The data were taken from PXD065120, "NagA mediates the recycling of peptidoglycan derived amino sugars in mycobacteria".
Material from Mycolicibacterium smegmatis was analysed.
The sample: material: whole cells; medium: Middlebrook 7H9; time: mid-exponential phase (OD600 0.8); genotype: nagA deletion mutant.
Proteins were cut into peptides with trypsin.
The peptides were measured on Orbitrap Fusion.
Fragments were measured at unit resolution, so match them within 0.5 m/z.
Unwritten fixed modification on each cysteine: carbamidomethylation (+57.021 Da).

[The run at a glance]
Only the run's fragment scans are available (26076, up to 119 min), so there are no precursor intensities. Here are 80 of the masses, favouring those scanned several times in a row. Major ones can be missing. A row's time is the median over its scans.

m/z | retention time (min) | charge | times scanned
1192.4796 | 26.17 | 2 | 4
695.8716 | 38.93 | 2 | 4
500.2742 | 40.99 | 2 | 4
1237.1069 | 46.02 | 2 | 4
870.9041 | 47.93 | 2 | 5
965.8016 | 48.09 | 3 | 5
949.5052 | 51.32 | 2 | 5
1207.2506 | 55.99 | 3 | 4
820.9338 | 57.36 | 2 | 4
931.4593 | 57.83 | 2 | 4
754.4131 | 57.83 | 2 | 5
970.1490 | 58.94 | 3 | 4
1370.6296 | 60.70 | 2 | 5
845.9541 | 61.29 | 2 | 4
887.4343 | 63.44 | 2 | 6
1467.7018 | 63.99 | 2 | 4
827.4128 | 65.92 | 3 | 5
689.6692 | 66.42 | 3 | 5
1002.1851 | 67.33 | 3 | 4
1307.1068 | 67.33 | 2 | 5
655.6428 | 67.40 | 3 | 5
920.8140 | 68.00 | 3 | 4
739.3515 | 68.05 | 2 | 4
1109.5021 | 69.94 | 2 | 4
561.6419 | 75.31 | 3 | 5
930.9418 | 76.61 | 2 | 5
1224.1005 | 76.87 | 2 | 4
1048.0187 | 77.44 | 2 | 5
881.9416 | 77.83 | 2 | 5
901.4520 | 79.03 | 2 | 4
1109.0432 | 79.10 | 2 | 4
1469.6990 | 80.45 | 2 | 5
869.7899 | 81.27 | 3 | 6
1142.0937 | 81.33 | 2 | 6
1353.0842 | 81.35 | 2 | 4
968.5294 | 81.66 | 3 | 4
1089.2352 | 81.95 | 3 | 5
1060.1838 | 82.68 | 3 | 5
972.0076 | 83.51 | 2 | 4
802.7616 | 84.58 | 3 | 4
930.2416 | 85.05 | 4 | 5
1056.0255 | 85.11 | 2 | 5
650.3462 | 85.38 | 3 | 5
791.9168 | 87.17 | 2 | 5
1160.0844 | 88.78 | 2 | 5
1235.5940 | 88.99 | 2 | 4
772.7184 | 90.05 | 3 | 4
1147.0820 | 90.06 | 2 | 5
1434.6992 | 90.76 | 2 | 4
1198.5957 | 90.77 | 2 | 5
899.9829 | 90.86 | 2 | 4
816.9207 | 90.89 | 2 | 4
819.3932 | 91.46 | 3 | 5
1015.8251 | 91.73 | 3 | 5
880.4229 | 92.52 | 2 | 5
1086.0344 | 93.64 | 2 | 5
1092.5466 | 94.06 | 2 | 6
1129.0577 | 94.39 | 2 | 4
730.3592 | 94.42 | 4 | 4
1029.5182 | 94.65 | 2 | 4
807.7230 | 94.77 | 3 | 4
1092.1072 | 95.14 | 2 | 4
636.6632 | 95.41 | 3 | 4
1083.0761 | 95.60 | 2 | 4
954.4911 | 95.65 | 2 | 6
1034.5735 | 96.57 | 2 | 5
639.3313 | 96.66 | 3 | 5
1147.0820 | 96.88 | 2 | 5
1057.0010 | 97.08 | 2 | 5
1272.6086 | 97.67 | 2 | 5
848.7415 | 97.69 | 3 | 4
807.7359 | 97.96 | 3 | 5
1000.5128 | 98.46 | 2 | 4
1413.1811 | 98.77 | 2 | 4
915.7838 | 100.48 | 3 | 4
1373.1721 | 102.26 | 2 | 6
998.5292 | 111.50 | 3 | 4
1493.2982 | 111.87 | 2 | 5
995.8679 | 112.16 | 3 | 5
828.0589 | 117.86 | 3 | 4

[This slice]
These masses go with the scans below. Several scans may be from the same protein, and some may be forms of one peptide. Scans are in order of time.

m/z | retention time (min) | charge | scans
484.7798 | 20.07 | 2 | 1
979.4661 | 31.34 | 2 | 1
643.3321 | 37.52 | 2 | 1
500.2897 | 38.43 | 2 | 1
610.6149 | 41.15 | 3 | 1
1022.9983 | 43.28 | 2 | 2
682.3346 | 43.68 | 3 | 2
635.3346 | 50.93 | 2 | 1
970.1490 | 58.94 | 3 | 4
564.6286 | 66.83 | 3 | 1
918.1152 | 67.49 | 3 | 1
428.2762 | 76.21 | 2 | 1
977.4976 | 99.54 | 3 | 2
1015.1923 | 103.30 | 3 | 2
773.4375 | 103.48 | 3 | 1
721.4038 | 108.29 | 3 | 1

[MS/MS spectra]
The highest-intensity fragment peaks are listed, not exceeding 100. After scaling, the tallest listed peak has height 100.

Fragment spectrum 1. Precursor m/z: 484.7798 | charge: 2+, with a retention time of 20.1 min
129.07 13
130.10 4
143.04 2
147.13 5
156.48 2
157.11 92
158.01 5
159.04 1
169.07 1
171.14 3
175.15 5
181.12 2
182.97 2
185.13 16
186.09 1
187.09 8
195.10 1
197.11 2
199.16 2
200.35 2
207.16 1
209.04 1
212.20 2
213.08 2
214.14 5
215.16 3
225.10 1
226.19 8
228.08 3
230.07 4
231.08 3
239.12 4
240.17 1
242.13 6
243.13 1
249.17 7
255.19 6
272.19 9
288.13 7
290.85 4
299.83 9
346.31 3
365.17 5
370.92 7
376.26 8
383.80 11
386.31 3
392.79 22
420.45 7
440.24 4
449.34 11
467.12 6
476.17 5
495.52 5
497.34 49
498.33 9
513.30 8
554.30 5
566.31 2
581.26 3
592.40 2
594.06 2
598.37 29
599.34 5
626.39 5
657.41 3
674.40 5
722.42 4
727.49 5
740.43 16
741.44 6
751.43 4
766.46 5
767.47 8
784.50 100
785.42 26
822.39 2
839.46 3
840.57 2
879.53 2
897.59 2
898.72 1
Plausible peptides:
1. AIGETPKPR - 0.99
Protein: 5-oxoprolinase (ATP-hydrolyzing) (MSMEI_3879, I7G417)
Ions assigned:
- 175.15: y1
- 272.19: y2
- 497.34: y4
- 249.17: y4++
- 598.37: y5
- 299.83: y5++
- 727.49: y6
- 784.50: y7
- 392.79: y7++
- 897.59: y8
- 449.34: y8++
- 185.13: b2
- 242.13: b3
- 255.19: y2-NH3
- 767.47: y7-NH3
- 383.80: y7-H2O++
- 157.11: a2
- 214.14: a3
- 498.33: y4 isotope
- 599.34: y5 isotope
- 785.42: y7 isotope
- 898.72: y8 isotope

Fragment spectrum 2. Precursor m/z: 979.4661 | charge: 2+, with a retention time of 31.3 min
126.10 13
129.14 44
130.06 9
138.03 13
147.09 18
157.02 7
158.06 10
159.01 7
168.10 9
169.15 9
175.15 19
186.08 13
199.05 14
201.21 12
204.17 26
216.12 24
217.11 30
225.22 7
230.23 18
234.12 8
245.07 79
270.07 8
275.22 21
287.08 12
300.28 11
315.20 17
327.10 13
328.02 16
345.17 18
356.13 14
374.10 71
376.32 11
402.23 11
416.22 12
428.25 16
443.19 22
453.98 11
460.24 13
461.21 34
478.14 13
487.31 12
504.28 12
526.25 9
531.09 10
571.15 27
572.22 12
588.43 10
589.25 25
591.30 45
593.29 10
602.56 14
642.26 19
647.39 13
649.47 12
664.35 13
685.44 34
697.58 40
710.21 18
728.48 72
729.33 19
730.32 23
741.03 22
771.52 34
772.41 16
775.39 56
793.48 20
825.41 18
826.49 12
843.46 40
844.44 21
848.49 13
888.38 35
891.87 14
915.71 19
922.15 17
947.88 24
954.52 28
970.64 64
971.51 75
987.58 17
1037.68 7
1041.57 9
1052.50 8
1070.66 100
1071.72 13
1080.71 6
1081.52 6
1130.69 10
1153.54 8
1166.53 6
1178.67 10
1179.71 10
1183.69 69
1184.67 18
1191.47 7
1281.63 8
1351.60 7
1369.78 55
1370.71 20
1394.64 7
Plausible peptides:
1. DEESQWLVQDHSQTKK - 0.99
Protein: Glycolipid-binding domain-containing protein (MSMEI_6164, I7FUL5)
Ions assigned:
- 147.09: y1
- 275.22: y2
- 376.32: y3
- 504.28: y4
- 591.30: y5
- 728.48: y6
- 843.46: y7
- 971.51: y8
- 1070.66: y9
- 1183.69: y10
- 1369.78: y11
- 685.44: y11++
- 922.15: y15++
- 245.07: b2
- 374.10: b3
- 461.21: b4
- 589.25: b5
- 775.39: b6
- 888.38: b7
- 987.58: b8
- 129.14: y1-H2O
- 487.31: y4-NH3
- 825.41: y7-H2O
- 954.52: y8-NH3
- 1166.53: y10-NH3
- 356.13: b3-H2O
- 443.19: b4-H2O
- 571.15: b5-H2O
- 217.11: a2
- 970.64: precursor-H2O++
- 729.33: y6 isotope
- 844.44: y7 isotope
- 1071.72: y9 isotope
- 1184.67: y10 isotope
- 1370.71: y11 isotope

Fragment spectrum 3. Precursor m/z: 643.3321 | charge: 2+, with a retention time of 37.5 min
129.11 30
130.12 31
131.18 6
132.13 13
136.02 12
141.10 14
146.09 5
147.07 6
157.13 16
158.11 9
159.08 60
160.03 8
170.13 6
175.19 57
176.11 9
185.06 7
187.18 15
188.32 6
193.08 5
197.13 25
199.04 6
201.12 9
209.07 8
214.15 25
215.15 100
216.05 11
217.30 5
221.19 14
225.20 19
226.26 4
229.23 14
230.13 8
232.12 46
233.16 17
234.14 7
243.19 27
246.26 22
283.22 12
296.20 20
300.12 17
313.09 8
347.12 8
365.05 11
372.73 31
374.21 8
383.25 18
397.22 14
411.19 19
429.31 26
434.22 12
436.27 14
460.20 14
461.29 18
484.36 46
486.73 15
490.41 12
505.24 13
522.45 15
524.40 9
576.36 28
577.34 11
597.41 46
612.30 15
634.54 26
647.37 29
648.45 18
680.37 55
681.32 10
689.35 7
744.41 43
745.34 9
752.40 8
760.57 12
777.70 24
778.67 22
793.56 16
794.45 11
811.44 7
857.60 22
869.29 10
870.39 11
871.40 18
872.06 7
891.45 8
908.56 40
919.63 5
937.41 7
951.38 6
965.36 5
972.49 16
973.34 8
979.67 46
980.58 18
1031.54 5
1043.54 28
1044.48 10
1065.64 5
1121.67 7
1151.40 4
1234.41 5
Plausible peptides:
1. ELADIM[Oxidation]LTHAR - 0.99
Protein: Anthranilate phosphoribosyltransferase (trpD, A0R048)
Ions assigned:
- 175.19: y1
- 246.26: y2
- 383.25: y3
- 484.36: y4
- 597.41: y5
- 744.41: y6
- 372.73: y6++
- 857.60: y7
- 972.49: y8
- 1043.54: y9
- 522.45: y9++
- 243.19: b2
- 429.31: b4
- 689.35: b6
- 157.13: y1-H2O
- 229.23: y2-NH3
- 225.20: b2-H2O
- 296.20: b3-H2O
- 411.19: b4-H2O
- 524.40: b5-H2O
- 215.15: a2
- 634.54: precursor-H2O++
- 745.34: y6 isotope
- 973.34: y8 isotope
- 1044.48: y9 isotope

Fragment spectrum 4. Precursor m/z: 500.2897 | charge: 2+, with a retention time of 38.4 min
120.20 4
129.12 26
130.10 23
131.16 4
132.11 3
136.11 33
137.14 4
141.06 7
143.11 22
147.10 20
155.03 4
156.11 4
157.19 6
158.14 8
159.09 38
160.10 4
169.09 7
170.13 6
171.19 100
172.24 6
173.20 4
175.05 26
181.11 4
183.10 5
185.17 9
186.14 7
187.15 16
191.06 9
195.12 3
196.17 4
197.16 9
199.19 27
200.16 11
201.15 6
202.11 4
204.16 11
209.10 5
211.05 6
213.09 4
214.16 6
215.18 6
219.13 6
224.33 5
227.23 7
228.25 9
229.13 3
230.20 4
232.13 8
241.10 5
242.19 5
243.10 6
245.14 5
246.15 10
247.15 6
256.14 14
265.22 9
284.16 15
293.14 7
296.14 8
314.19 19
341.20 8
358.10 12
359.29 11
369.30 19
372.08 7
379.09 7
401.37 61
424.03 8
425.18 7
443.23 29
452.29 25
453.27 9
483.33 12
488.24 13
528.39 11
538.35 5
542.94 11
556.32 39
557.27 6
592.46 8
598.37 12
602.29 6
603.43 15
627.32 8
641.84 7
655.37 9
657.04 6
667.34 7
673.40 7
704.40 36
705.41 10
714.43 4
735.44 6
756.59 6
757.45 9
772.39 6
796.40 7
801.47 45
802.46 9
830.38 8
Plausible peptides:
1. VVPTDELVK - 0.99
Protein: Coa-transferase (Alpha subunit) (MSMEI_5841, I7GFY8)
Ions assigned:
- 147.10: y1
- 246.15: y2
- 359.29: y3
- 488.24: y4
- 603.43: y5
- 704.40: y6
- 801.47: y7
- 401.37: y7++
- 199.19: b2
- 296.14: b3
- 129.12: y1-H2O
- 228.25: y2-H2O
- 181.11: b2-H2O
- 171.19: a2
- 369.30: a4
- 705.41: y6 isotope
- 802.46: y7 isotope

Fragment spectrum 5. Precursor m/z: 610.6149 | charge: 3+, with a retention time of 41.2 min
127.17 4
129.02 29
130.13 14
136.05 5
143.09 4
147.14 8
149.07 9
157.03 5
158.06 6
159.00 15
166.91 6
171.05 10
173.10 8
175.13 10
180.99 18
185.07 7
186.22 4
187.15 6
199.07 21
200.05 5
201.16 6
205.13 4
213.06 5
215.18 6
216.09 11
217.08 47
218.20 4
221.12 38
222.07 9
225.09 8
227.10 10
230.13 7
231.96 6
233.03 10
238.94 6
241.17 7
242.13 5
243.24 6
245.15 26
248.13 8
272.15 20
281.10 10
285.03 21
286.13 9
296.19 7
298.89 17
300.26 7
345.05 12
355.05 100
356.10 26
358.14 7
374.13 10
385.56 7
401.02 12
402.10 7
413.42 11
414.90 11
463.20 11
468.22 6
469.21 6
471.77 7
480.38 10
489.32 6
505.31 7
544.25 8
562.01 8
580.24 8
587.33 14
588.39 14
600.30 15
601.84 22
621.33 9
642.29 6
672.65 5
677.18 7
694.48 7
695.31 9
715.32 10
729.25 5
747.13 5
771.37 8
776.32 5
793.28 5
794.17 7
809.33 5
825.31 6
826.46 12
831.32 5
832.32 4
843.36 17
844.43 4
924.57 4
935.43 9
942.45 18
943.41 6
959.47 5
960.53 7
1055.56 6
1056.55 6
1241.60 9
Relative to scan 2, this peptide measures about 128.09 Da lighter. Shared peaks include that scan's b2, b3 and y1. Shifted by that mass: that scan's y3 to 248.13 (y2 here), y5 to 463.20 (y4 here), y6 to 600.30 (y5 here), y7 to 715.32 (y6 here), y8 to 843.36 (y7 here).
Plausible peptides:
1. DEESQWLVQDHSQTK - 0.99
Protein: Glycolipid-binding domain-containing protein (MSMEI_6164, I7FUL5)
Ions assigned:
- 147.14: y1
- 248.13: y2
- 463.20: y4
- 600.30: y5
- 715.32: y6
- 843.36: y7
- 942.45: y8
- 471.77: y8++
- 1055.56: y9
- 1241.60: y10
- 621.33: y10++
- 414.90: y10+++
- 793.28: y13++
- 245.15: b2
- 374.13: b3
- 129.02: y1-H2O
- 230.13: y2-H2O
- 413.42: y7-H2O++
- 227.10: b2-H2O
- 217.08: a2
- 159.00: W immonium
- 844.43: y7 isotope
- 943.41: y8 isotope

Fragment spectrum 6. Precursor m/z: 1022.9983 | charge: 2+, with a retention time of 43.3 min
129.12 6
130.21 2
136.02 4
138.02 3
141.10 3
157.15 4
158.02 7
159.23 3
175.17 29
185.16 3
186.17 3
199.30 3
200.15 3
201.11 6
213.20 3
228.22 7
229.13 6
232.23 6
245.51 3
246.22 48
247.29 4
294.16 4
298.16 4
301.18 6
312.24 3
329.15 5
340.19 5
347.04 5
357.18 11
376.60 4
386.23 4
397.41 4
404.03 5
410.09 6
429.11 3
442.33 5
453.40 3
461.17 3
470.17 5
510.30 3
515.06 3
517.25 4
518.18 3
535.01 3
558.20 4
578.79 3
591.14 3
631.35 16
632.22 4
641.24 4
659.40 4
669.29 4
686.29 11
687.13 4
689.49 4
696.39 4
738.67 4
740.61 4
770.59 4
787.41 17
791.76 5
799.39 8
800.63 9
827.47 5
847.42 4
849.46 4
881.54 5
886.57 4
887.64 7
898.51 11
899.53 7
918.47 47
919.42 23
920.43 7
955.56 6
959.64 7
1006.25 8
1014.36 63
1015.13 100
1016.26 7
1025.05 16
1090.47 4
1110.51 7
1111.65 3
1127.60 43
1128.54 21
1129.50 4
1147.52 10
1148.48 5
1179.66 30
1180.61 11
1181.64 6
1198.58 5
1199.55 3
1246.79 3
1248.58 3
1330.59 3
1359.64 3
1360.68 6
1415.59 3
Plausible peptides:
1. RAEISELVGGDASENAAEAR - 0.99
Protein: Anthranilate phosphoribosyltransferase (trpD, A0R048)
Ions assigned:
- 175.17: y1
- 246.22: y2
- 517.25: y5
- 631.35: y6
- 847.42: y8
- 918.47: y9
- 1090.47: y11
- 1147.52: y12
- 1359.64: y14
- 357.18: b3
- 686.29: b6
- 799.39: b7
- 898.51: b8
- 955.56: b9
- 1127.60: b11
- 1198.58: b12
- 800.63: b16++
- 157.15: y1-H2O
- 340.19: b3-NH3
- 669.29: b6-NH3
- 881.54: b8-NH3
- 1110.51: b11-NH3
- 129.12: a1
- 329.15: a3
- 442.33: a4
- 1014.36: precursor-H2O++
- 632.22: y6 isotope
- 687.13: b6 isotope
- 899.53: b8 isotope
- 919.42: y9 isotope
- 1111.65: b11-NH3 isotope
- 1128.54: b11 isotope
- 1148.48: y12 isotope
- 1199.55: b12 isotope

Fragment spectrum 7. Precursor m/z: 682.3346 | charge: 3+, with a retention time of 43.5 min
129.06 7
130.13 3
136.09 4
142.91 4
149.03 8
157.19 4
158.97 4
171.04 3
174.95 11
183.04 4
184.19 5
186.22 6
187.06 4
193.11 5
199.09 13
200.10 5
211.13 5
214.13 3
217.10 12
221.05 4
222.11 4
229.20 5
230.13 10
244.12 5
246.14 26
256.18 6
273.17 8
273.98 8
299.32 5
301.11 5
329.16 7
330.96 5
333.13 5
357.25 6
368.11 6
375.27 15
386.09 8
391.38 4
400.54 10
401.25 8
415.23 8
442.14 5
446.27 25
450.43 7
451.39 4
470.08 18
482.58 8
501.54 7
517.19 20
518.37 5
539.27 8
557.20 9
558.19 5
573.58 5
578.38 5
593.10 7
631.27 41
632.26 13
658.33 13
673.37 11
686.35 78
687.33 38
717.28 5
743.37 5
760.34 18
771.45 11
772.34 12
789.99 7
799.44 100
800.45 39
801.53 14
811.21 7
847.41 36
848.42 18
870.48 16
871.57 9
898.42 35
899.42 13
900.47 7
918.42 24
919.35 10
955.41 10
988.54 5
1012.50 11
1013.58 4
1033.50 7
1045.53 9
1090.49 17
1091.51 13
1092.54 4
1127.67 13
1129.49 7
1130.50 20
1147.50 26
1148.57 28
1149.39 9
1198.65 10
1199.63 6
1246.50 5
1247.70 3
Same neutral mass as scan 6, at another charge and at about the same time. Recurring here: scan 6's b11, b12, y2, y6, y8, y9, y11 and y12.
Plausible peptides:
1. RAEISELVGGDASENAAEAR - 0.99
Protein: Anthranilate phosphoribosyltransferase (trpD, A0R048)
Ions assigned:
- 246.14: y2
- 375.27: y3
- 446.27: y4
- 631.27: y6
- 760.34: y7
- 847.41: y8
- 918.42: y9
- 1033.50: y10
- 1090.49: y11
- 1147.50: y12
- 1246.50: y13
- 557.20: b5
- 686.35: b6
- 799.44: b7
- 898.42: b8
- 955.41: b9
- 1012.50: b10
- 1127.67: b11
- 1198.65: b12
- 743.37: y7-NH3
- 1129.49: y12-H2O
- 1130.50: y12-NH3
- 211.13: b2-NH3
- 539.27: b5-H2O
- 129.06: a1
- 329.16: a3
- 658.33: a6
- 771.45: a7
- 870.48: a8
- 517.19: y5 or y10++
- 632.26: y6 isotope
- 687.33: b6 isotope
- 848.42: y8 isotope
- 899.42: b8 isotope
- 919.35: y9 isotope
- 1013.58: b10 isotope
- 1091.51: y11 isotope
- 1199.63: b12 isotope
- 1247.70: y13 isotope

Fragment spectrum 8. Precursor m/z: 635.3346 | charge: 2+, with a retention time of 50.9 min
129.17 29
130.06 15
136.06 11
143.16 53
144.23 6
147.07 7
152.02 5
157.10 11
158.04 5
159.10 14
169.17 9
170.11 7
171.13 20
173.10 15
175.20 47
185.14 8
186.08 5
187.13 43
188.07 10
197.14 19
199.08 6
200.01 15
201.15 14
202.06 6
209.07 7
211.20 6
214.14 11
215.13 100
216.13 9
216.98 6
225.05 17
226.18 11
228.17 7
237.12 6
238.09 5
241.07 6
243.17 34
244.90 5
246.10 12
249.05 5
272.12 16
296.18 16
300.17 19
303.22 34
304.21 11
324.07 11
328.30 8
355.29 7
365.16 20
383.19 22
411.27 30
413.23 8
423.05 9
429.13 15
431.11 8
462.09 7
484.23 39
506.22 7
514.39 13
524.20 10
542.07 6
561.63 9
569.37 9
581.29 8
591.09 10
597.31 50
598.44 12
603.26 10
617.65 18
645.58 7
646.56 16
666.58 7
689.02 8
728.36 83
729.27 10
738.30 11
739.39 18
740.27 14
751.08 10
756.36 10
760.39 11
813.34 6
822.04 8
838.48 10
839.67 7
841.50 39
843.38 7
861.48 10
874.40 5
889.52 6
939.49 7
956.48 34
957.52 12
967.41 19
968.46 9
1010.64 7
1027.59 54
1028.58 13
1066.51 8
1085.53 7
Against scan 3, this peptide measures about 15.99 Da lighter. Shared peaks include scan 3's b2, b4, y1, y2, y3, y4 and y5. Moved by the same mass, divided by the ion's charge: scan 3's y6 to 728.36, y7 to 841.50, y8 to 956.48, y9 to 1027.59, y9++ to 514.39.
Plausible peptides:
1. ELADIMLTHAR - 0.99
Protein: Anthranilate phosphoribosyltransferase (trpD, A0R048)
Ions assigned:
- 175.20: y1
- 246.10: y2
- 383.19: y3
- 484.23: y4
- 597.31: y5
- 728.36: y6
- 841.50: y7
- 956.48: y8
- 1027.59: y9
- 514.39: y9++
- 243.17: b2
- 429.13: b4
- 157.10: y1-H2O
- 228.17: y2-H2O
- 939.49: y8-NH3
- 225.05: b2-H2O
- 296.18: b3-H2O
- 411.27: b4-H2O
- 524.20: b5-H2O
- 215.13: a2
- 598.44: y5 isotope
- 729.27: y6 isotope
- 957.52: y8 isotope
- 1028.58: y9 isotope

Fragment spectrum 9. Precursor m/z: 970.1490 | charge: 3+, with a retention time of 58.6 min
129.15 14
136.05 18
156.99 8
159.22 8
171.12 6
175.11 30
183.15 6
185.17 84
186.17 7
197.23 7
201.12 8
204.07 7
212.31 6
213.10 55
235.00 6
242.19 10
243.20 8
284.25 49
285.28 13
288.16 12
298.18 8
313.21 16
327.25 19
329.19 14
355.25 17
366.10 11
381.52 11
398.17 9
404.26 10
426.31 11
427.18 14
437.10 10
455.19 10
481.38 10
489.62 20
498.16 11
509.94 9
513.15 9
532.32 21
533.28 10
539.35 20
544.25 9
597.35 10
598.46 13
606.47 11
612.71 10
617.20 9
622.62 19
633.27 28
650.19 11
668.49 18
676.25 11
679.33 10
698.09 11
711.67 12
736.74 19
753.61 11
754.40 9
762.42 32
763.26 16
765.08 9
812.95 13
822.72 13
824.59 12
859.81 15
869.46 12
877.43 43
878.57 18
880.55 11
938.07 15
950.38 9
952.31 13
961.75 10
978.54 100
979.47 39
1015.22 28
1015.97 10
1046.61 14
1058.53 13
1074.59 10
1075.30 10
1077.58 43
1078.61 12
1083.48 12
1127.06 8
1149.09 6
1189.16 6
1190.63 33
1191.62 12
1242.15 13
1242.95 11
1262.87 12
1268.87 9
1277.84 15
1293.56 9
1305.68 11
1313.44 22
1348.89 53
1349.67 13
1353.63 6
Plausible peptides:
1. IVAAATESHPAFSASYDLVTDETGATKR - 0.99
Protein: Glycolipid-binding domain-containing protein (MSMEI_6164, I7FUL5)
Ions assigned:
- 175.11: y1
- 404.26: y3
- 532.32: y5
- 762.42: y7
- 877.43: y8
- 978.54: y9
- 1077.58: y10
- 539.35: y10++
- 1190.63: y11
- 1305.68: y12
- 1015.22: y19++
- 1083.48: y20++
- 1127.06: y21++
- 1242.15: y23++
- 1277.84: y24++
- 1313.44: y25++
- 1348.89: y26++
- 213.10: b2
- 284.25: b3
- 355.25: b4
- 426.31: b5
- 880.55: b9
- 598.46: b12++
- 1353.63: b14
- 859.81: b17++
- 1189.16: b23++
- 668.49: b14-H2O++
- 185.17: a2
- 327.25: a4
- 136.05: Y immonium
- 533.28: y5 isotope
- 763.26: y7 isotope
- 878.57: y8 isotope
- 979.47: y9 isotope
- 1078.61: y10 isotope

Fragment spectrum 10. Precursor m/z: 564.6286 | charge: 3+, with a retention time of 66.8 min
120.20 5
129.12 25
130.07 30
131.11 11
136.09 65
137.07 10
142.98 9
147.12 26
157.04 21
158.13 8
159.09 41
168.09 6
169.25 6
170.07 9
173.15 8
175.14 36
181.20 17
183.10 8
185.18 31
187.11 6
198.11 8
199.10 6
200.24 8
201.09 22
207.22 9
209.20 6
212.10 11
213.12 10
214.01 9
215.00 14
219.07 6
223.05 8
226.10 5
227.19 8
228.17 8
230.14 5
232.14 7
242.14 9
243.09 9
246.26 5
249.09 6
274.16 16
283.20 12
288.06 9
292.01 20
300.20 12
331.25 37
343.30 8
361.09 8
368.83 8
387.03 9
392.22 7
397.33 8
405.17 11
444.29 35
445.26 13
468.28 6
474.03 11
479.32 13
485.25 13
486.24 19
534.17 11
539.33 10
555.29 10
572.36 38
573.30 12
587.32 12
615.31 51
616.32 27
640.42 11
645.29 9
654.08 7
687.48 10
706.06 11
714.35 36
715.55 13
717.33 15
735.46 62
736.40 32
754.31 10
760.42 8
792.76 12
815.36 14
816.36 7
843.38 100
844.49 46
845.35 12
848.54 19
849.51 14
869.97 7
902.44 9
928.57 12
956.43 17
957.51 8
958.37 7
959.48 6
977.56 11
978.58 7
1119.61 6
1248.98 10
Plausible peptides:
1. RDDVEVEIYQIGVR selected as M+1 - 0.98
Protein: 5-oxoprolinase (ATP-hydrolyzing) (MSMEI_3879, I7G417)
Ions assigned:
- 175.14: y1
- 274.16: y2
- 331.25: y3
- 444.29: y4
- 572.36: y5
- 735.46: y6
- 848.54: y7
- 977.56: y8
- 486.24: b4
- 615.31: b5
- 714.35: b6
- 843.38: b7
- 956.43: b8
- 1119.61: b9
- 555.29: y5-NH3
- 468.28: b4-H2O
- 129.12: a1
- 587.32: a5
- 136.09: Y immonium
- 445.26: y4 isotope
- 573.30: y5 isotope
- 616.32: b5 isotope
- 715.55: b6 isotope
- 736.40: y6 isotope
- 844.49: b7 isotope
- 957.51: b8 isotope
- 978.58: y8 isotope

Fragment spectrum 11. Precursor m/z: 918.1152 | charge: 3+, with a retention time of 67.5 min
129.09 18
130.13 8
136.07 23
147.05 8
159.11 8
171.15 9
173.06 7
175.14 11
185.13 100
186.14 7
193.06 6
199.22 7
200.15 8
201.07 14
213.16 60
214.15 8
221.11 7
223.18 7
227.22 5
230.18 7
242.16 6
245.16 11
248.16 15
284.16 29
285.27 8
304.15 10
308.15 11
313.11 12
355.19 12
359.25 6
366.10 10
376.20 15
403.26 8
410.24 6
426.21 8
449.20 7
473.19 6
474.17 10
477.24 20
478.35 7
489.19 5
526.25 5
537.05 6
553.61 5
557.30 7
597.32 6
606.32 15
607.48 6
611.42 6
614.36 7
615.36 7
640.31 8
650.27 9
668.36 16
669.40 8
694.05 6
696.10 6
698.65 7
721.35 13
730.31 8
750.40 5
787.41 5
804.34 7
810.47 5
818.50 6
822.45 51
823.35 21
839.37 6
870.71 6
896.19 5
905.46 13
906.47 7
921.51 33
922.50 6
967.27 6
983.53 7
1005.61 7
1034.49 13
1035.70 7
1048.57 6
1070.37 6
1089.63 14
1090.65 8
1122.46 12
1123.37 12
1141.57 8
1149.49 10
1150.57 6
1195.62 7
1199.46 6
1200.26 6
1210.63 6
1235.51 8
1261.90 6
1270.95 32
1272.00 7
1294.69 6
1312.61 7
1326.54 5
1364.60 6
Relative to scan 9, the neutral mass is about 156.10 Da lighter. The peaks in common include scan 9's b2, b3, b4 and b5. Shifted by that mass: that scan's y3 to 248.16 (y2 here), y5 to 376.20 (y4 here), y7 to 606.32 (y6 here), y8 to 721.35 (y7 here), y9 to 822.45 (y8 here).
Plausible peptides:
1. IVAAATESHPAFSASYDLVTDETGATK - 0.99
Protein: Glycolipid-binding domain-containing protein (MSMEI_6164, I7FUL5)
Ions assigned:
- 147.05: y1
- 248.16: y2
- 376.20: y4
- 477.24: y5
- 606.32: y6
- 304.15: y6++
- 721.35: y7
- 822.45: y8
- 921.51: y9
- 1034.49: y10
- 1149.49: y11
- 1312.61: y12
- 1005.61: y19++
- 1199.46: y23++
- 1270.95: y25++
- 213.16: b2
- 284.16: b3
- 355.19: b4
- 426.21: b5
- 1048.57: b11
- 1195.62: b12
- 129.09: y1-H2O
- 230.18: y2-H2O
- 804.34: y8-H2O
- 668.36: b14-H2O++
- 185.13: a2
- 136.07: Y immonium
- 478.35: y5 isotope
- 607.48: y6 isotope
- 823.35: y8 isotope
- 922.50: y9 isotope
- 1150.57: y11 isotope

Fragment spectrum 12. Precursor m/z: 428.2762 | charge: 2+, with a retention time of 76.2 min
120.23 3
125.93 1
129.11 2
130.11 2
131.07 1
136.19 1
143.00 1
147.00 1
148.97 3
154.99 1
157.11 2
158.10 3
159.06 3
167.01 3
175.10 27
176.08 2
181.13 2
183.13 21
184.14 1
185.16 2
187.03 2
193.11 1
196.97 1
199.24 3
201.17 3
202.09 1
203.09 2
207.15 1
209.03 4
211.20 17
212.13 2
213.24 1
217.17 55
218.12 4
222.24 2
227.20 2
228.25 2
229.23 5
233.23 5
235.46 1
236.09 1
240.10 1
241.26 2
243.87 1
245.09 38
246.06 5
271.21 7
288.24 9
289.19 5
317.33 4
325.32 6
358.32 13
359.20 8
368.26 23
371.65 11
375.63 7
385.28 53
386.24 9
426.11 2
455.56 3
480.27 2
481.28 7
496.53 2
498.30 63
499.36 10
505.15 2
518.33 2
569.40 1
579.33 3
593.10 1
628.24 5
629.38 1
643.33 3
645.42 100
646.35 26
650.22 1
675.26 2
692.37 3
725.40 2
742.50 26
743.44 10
Plausible peptides:
1. LPFLPIR - 0.99
Protein: Coa-transferase (Alpha subunit) (MSMEI_5841, I7GFY8)
Ions assigned:
- 175.10: y1
- 288.24: y2
- 385.28: y3
- 498.30: y4
- 645.42: y5
- 742.50: y6
- 371.65: y6++
- 211.20: b2
- 358.32: b3
- 157.11: y1-H2O
- 158.10: y1-NH3
- 271.21: y2-NH3
- 368.26: y3-NH3
- 481.28: y4-NH3
- 183.13: a2
- 120.23: F immonium
- 386.24: y3 isotope
- 499.36: y4 isotope
- 646.35: y5 isotope
- 743.44: y6 isotope

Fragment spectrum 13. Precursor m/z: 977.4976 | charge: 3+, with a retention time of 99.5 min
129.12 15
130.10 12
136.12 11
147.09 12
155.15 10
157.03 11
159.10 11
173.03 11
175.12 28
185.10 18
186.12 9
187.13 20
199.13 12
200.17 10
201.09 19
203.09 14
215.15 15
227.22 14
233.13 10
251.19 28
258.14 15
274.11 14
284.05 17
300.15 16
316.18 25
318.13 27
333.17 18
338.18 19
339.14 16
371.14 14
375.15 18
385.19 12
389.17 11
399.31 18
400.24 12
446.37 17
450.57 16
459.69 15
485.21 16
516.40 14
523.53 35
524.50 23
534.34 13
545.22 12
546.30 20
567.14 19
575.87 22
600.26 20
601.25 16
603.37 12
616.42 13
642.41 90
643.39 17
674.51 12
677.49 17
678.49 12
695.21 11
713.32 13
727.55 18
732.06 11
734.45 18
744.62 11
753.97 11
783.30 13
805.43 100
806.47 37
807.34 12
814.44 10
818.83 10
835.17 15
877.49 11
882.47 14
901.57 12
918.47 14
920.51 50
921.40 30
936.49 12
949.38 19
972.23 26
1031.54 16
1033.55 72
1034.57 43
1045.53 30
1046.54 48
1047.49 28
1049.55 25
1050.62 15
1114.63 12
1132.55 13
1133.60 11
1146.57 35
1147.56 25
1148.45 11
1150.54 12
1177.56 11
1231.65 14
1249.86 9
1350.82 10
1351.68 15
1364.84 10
Plausible peptides:
1. LHSPVAETTITVDSEGFILDYPGLAER - 0.99
Protein: Glycolipid-binding domain-containing protein (MSMEI_6164, I7FUL5)
Ions assigned:
- 175.12: y1
- 375.15: y3
- 545.22: y5
- 642.41: y6
- 805.43: y7
- 920.51: y8
- 1033.55: y9
- 1146.57: y10
- 1350.82: y12
- 251.19: b2
- 338.18: b3
- 534.34: b5
- 734.45: b7
- 936.49: b9
- 1049.55: b10
- 1150.54: b11
- 575.87: b11++
- 233.13: b2-H2O
- 918.47: b9-H2O
- 1031.54: b10-H2O
- 1231.65: b12-H2O
- 136.12: Y immonium
- 643.39: y6 isotope
- 806.47: y7 isotope
- 921.40: y8 isotope
- 1034.57: y9 isotope
- 1050.62: b10 isotope
- 1147.56: y10 isotope

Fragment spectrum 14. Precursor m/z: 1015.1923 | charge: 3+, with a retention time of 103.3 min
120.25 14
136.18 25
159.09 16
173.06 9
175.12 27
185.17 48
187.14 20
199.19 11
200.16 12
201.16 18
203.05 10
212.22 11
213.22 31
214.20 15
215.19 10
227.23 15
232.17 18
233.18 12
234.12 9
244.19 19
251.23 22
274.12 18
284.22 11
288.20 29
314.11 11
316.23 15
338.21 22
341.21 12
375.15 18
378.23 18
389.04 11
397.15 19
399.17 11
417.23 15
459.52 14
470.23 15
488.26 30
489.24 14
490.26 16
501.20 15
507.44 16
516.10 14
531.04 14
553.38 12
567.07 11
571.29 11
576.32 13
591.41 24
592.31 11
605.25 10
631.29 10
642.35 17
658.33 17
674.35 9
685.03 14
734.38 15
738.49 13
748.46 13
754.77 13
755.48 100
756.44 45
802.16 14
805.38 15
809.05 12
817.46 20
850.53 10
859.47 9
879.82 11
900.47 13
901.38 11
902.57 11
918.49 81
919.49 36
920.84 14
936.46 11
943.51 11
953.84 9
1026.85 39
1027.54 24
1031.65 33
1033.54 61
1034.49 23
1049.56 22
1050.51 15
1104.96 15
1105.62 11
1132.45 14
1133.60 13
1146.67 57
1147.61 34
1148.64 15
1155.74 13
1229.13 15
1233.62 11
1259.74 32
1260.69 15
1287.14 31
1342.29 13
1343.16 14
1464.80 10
Against scan 13, the neutral mass is about 113.08 Da heavier. Recurring here: scan 13's b2, b3, b7, b9 and b10. Moved by the same mass: that scan's y1 to 288.20 (y2 here), y3 to 488.26 (y4 here), y5 to 658.33 (y6 here), y6 to 755.48 (y7 here), y7 to 918.49 (y8 here).
Plausible peptides:
1. LHSPVAETTITVDSEGFILDYPGLAERI - 0.99
Protein: Glycolipid-binding domain-containing protein (MSMEI_6164, I7FUL5)
Ions assigned:
- 288.20: y2
- 417.23: y3
- 488.26: y4
- 658.33: y6
- 755.48: y7
- 378.23: y7++
- 918.49: y8
- 1033.54: y9
- 1146.67: y10
- 1259.74: y11
- 1155.74: y21++
- 251.23: b2
- 338.21: b3
- 734.38: b7
- 936.46: b9
- 1049.56: b10
- 900.47: y8-H2O
- 817.46: b8-H2O
- 1031.65: b10-H2O
- 120.25: F immonium
- 136.18: Y immonium
- 756.44: y7 isotope
- 919.49: y8 isotope
- 1034.49: y9 isotope
- 1050.51: b10 isotope
- 1147.61: y10 isotope
- 1260.69: y11 isotope

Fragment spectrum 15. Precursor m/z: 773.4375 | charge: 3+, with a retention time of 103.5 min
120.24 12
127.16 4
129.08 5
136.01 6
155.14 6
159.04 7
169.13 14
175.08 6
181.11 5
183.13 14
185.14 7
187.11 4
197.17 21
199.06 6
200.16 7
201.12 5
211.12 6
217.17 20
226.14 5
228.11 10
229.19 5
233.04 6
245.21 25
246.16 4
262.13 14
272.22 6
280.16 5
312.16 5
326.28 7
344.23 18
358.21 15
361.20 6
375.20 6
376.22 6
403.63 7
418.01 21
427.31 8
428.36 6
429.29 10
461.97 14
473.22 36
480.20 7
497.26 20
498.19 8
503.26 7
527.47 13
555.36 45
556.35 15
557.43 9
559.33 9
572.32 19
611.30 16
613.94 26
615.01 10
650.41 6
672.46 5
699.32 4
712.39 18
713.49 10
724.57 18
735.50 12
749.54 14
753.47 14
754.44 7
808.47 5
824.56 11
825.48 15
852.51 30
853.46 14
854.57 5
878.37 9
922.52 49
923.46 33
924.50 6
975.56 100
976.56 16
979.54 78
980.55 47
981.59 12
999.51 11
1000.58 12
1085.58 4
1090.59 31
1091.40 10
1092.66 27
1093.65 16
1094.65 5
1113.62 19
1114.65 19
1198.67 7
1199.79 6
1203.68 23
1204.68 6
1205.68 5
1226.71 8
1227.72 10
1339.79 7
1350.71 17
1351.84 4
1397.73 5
Plausible peptides:
1. REIGVPTVFNLLGPLTNPAGPR - 0.99
Protein: Anthranilate phosphoribosyltransferase (trpD, A0R048)
Ions assigned:
- 175.08: y1
- 272.22: y2
- 497.26: y5
- 611.30: y6
- 712.39: y7
- 825.48: y8
- 922.52: y9
- 461.97: y9++
- 979.54: y10
- 1092.66: y11
- 200.16: b3++
- 555.36: b5
- 753.47: b7
- 852.51: b8
- 999.51: b9
- 1113.62: b10
- 1226.71: b11
- 613.94: b11++
- 1339.79: b12
- 312.16: y3-NH3
- 808.47: y8-NH3
- 735.50: b7-H2O
- 129.08: a1
- 1085.58: a10
- 498.19: y5 isotope
- 556.35: b5 isotope
- 713.49: y7 isotope
- 754.44: b7 isotope
- 853.46: b8 isotope
- 923.46: y9 isotope
- 980.55: y10 isotope
- 1093.65: y11 isotope

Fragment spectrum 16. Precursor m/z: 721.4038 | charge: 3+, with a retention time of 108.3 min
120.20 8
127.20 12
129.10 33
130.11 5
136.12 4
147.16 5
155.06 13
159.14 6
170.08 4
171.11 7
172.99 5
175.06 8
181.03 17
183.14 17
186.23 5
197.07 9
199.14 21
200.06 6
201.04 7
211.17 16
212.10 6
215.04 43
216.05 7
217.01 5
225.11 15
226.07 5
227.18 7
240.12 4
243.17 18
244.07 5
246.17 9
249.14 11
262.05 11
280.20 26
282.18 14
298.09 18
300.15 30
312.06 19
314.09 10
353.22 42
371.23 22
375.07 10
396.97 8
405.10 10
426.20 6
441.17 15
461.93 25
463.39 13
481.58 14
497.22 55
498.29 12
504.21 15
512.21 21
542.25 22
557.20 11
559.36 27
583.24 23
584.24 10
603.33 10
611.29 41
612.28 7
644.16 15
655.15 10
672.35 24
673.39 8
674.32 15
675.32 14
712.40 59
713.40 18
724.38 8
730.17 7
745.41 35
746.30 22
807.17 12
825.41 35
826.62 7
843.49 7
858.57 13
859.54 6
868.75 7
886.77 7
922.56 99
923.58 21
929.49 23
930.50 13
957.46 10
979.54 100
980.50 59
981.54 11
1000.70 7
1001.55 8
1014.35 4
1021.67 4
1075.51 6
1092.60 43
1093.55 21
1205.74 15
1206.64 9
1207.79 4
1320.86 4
Relative to scan 15, this peptide measures about 156.10 Da lighter. Recurring here: scan 15's y5, y6, y7, y8, y9, y9++, y10 and y11. Shifted by that mass: scan 15's b9 to 843.49 (b8 here), b10 to 957.46 (b9 here).
Plausible peptides:
1. EIGVPTVFNLLGPLTNPAGPR - 0.99
Protein: Anthranilate phosphoribosyltransferase (trpD, A0R048)
Ions assigned:
- 175.06: y1
- 497.22: y5
- 611.29: y6
- 712.40: y7
- 825.41: y8
- 922.56: y9
- 461.93: y9++
- 979.54: y10
- 1092.60: y11
- 1205.74: y12
- 603.33: y12++
- 243.17: b2
- 300.15: b3
- 843.49: b8
- 957.46: b9
- 225.11: b2-H2O
- 282.18: b3-H2O
- 215.04: a2
- 371.23: a4
- 929.49: a9
- 249.14: y5++ or b5++
- 120.20: F immonium
- 498.29: y5 isotope
- 612.28: y6 isotope
- 713.40: y7 isotope
- 923.58: y9 isotope
- 980.50: y10 isotope
- 1093.55: y11 isotope
- 1206.64: y12 isotope

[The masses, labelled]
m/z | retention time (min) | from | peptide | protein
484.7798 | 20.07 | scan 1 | AIGETPKPR | 5-oxoprolinase (ATP-hydrolyzing) (I7G417)
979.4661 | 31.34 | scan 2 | DEESQWLVQDHSQTKK | Glycolipid-binding domain-containing protein (I7FUL5)
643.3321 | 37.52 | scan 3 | ELADIM[Oxidation]LTHAR | trpD
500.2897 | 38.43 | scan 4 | VVPTDELVK | Coa-transferase (Alpha subunit) (I7GFY8)
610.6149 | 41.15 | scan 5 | DEESQWLVQDHSQTK | Glycolipid-binding domain-containing protein (I7FUL5)
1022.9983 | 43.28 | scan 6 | RAEISELVGGDASENAAEAR | trpD
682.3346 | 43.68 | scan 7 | RAEISELVGGDASENAAEAR | trpD
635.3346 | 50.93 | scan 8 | ELADIMLTHAR | trpD
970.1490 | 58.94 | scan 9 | IVAAATESHPAFSASYDLVTDETGATKR | Glycolipid-binding domain-containing protein (I7FUL5)
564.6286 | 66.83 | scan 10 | RDDVEVEIYQIGVR selected as M+1 | 5-oxoprolinase (ATP-hydrolyzing) (I7G417)
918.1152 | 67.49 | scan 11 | IVAAATESHPAFSASYDLVTDETGATK | Glycolipid-binding domain-containing protein (I7FUL5)
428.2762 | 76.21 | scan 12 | LPFLPIR | Coa-transferase (Alpha subunit) (I7GFY8)
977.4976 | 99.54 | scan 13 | LHSPVAETTITVDSEGFILDYPGLAER | Glycolipid-binding domain-containing protein (I7FUL5)
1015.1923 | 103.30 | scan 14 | LHSPVAETTITVDSEGFILDYPGLAERI | Glycolipid-binding domain-containing protein (I7FUL5)
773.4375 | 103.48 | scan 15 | REIGVPTVFNLLGPLTNPAGPR | trpD
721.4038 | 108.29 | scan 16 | EIGVPTVFNLLGPLTNPAGPR | trpD

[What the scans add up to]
- Scans 1 and 10: 2 peptides of 5-oxoprolinase (ATP-hydrolyzing) (MSMEI_3879, I7G417). These scans cover residues 341-363 of its 446 residues.
- Scans 2, 5, 9, 11, 13 and 14: 6 peptides of Glycolipid-binding domain-containing protein (MSMEI_6164, I7FUL5). These scans cover residues 48-75, 94-109 and 173-200 of its 200 residues.
- Scans 3, 6, 7, 8, 15 and 16: 4 peptides of Anthranilate phosphoribosyltransferase (trpD, A0R048). These scans cover residues 75-85, 188-209 and 277-296 of its 364 residues.
- Scans 4 and 12: 2 peptides of Coa-transferase (Alpha subunit) (MSMEI_5841, I7GFY8). These scans cover residues 116-122 and 204-212 of its 295 residues.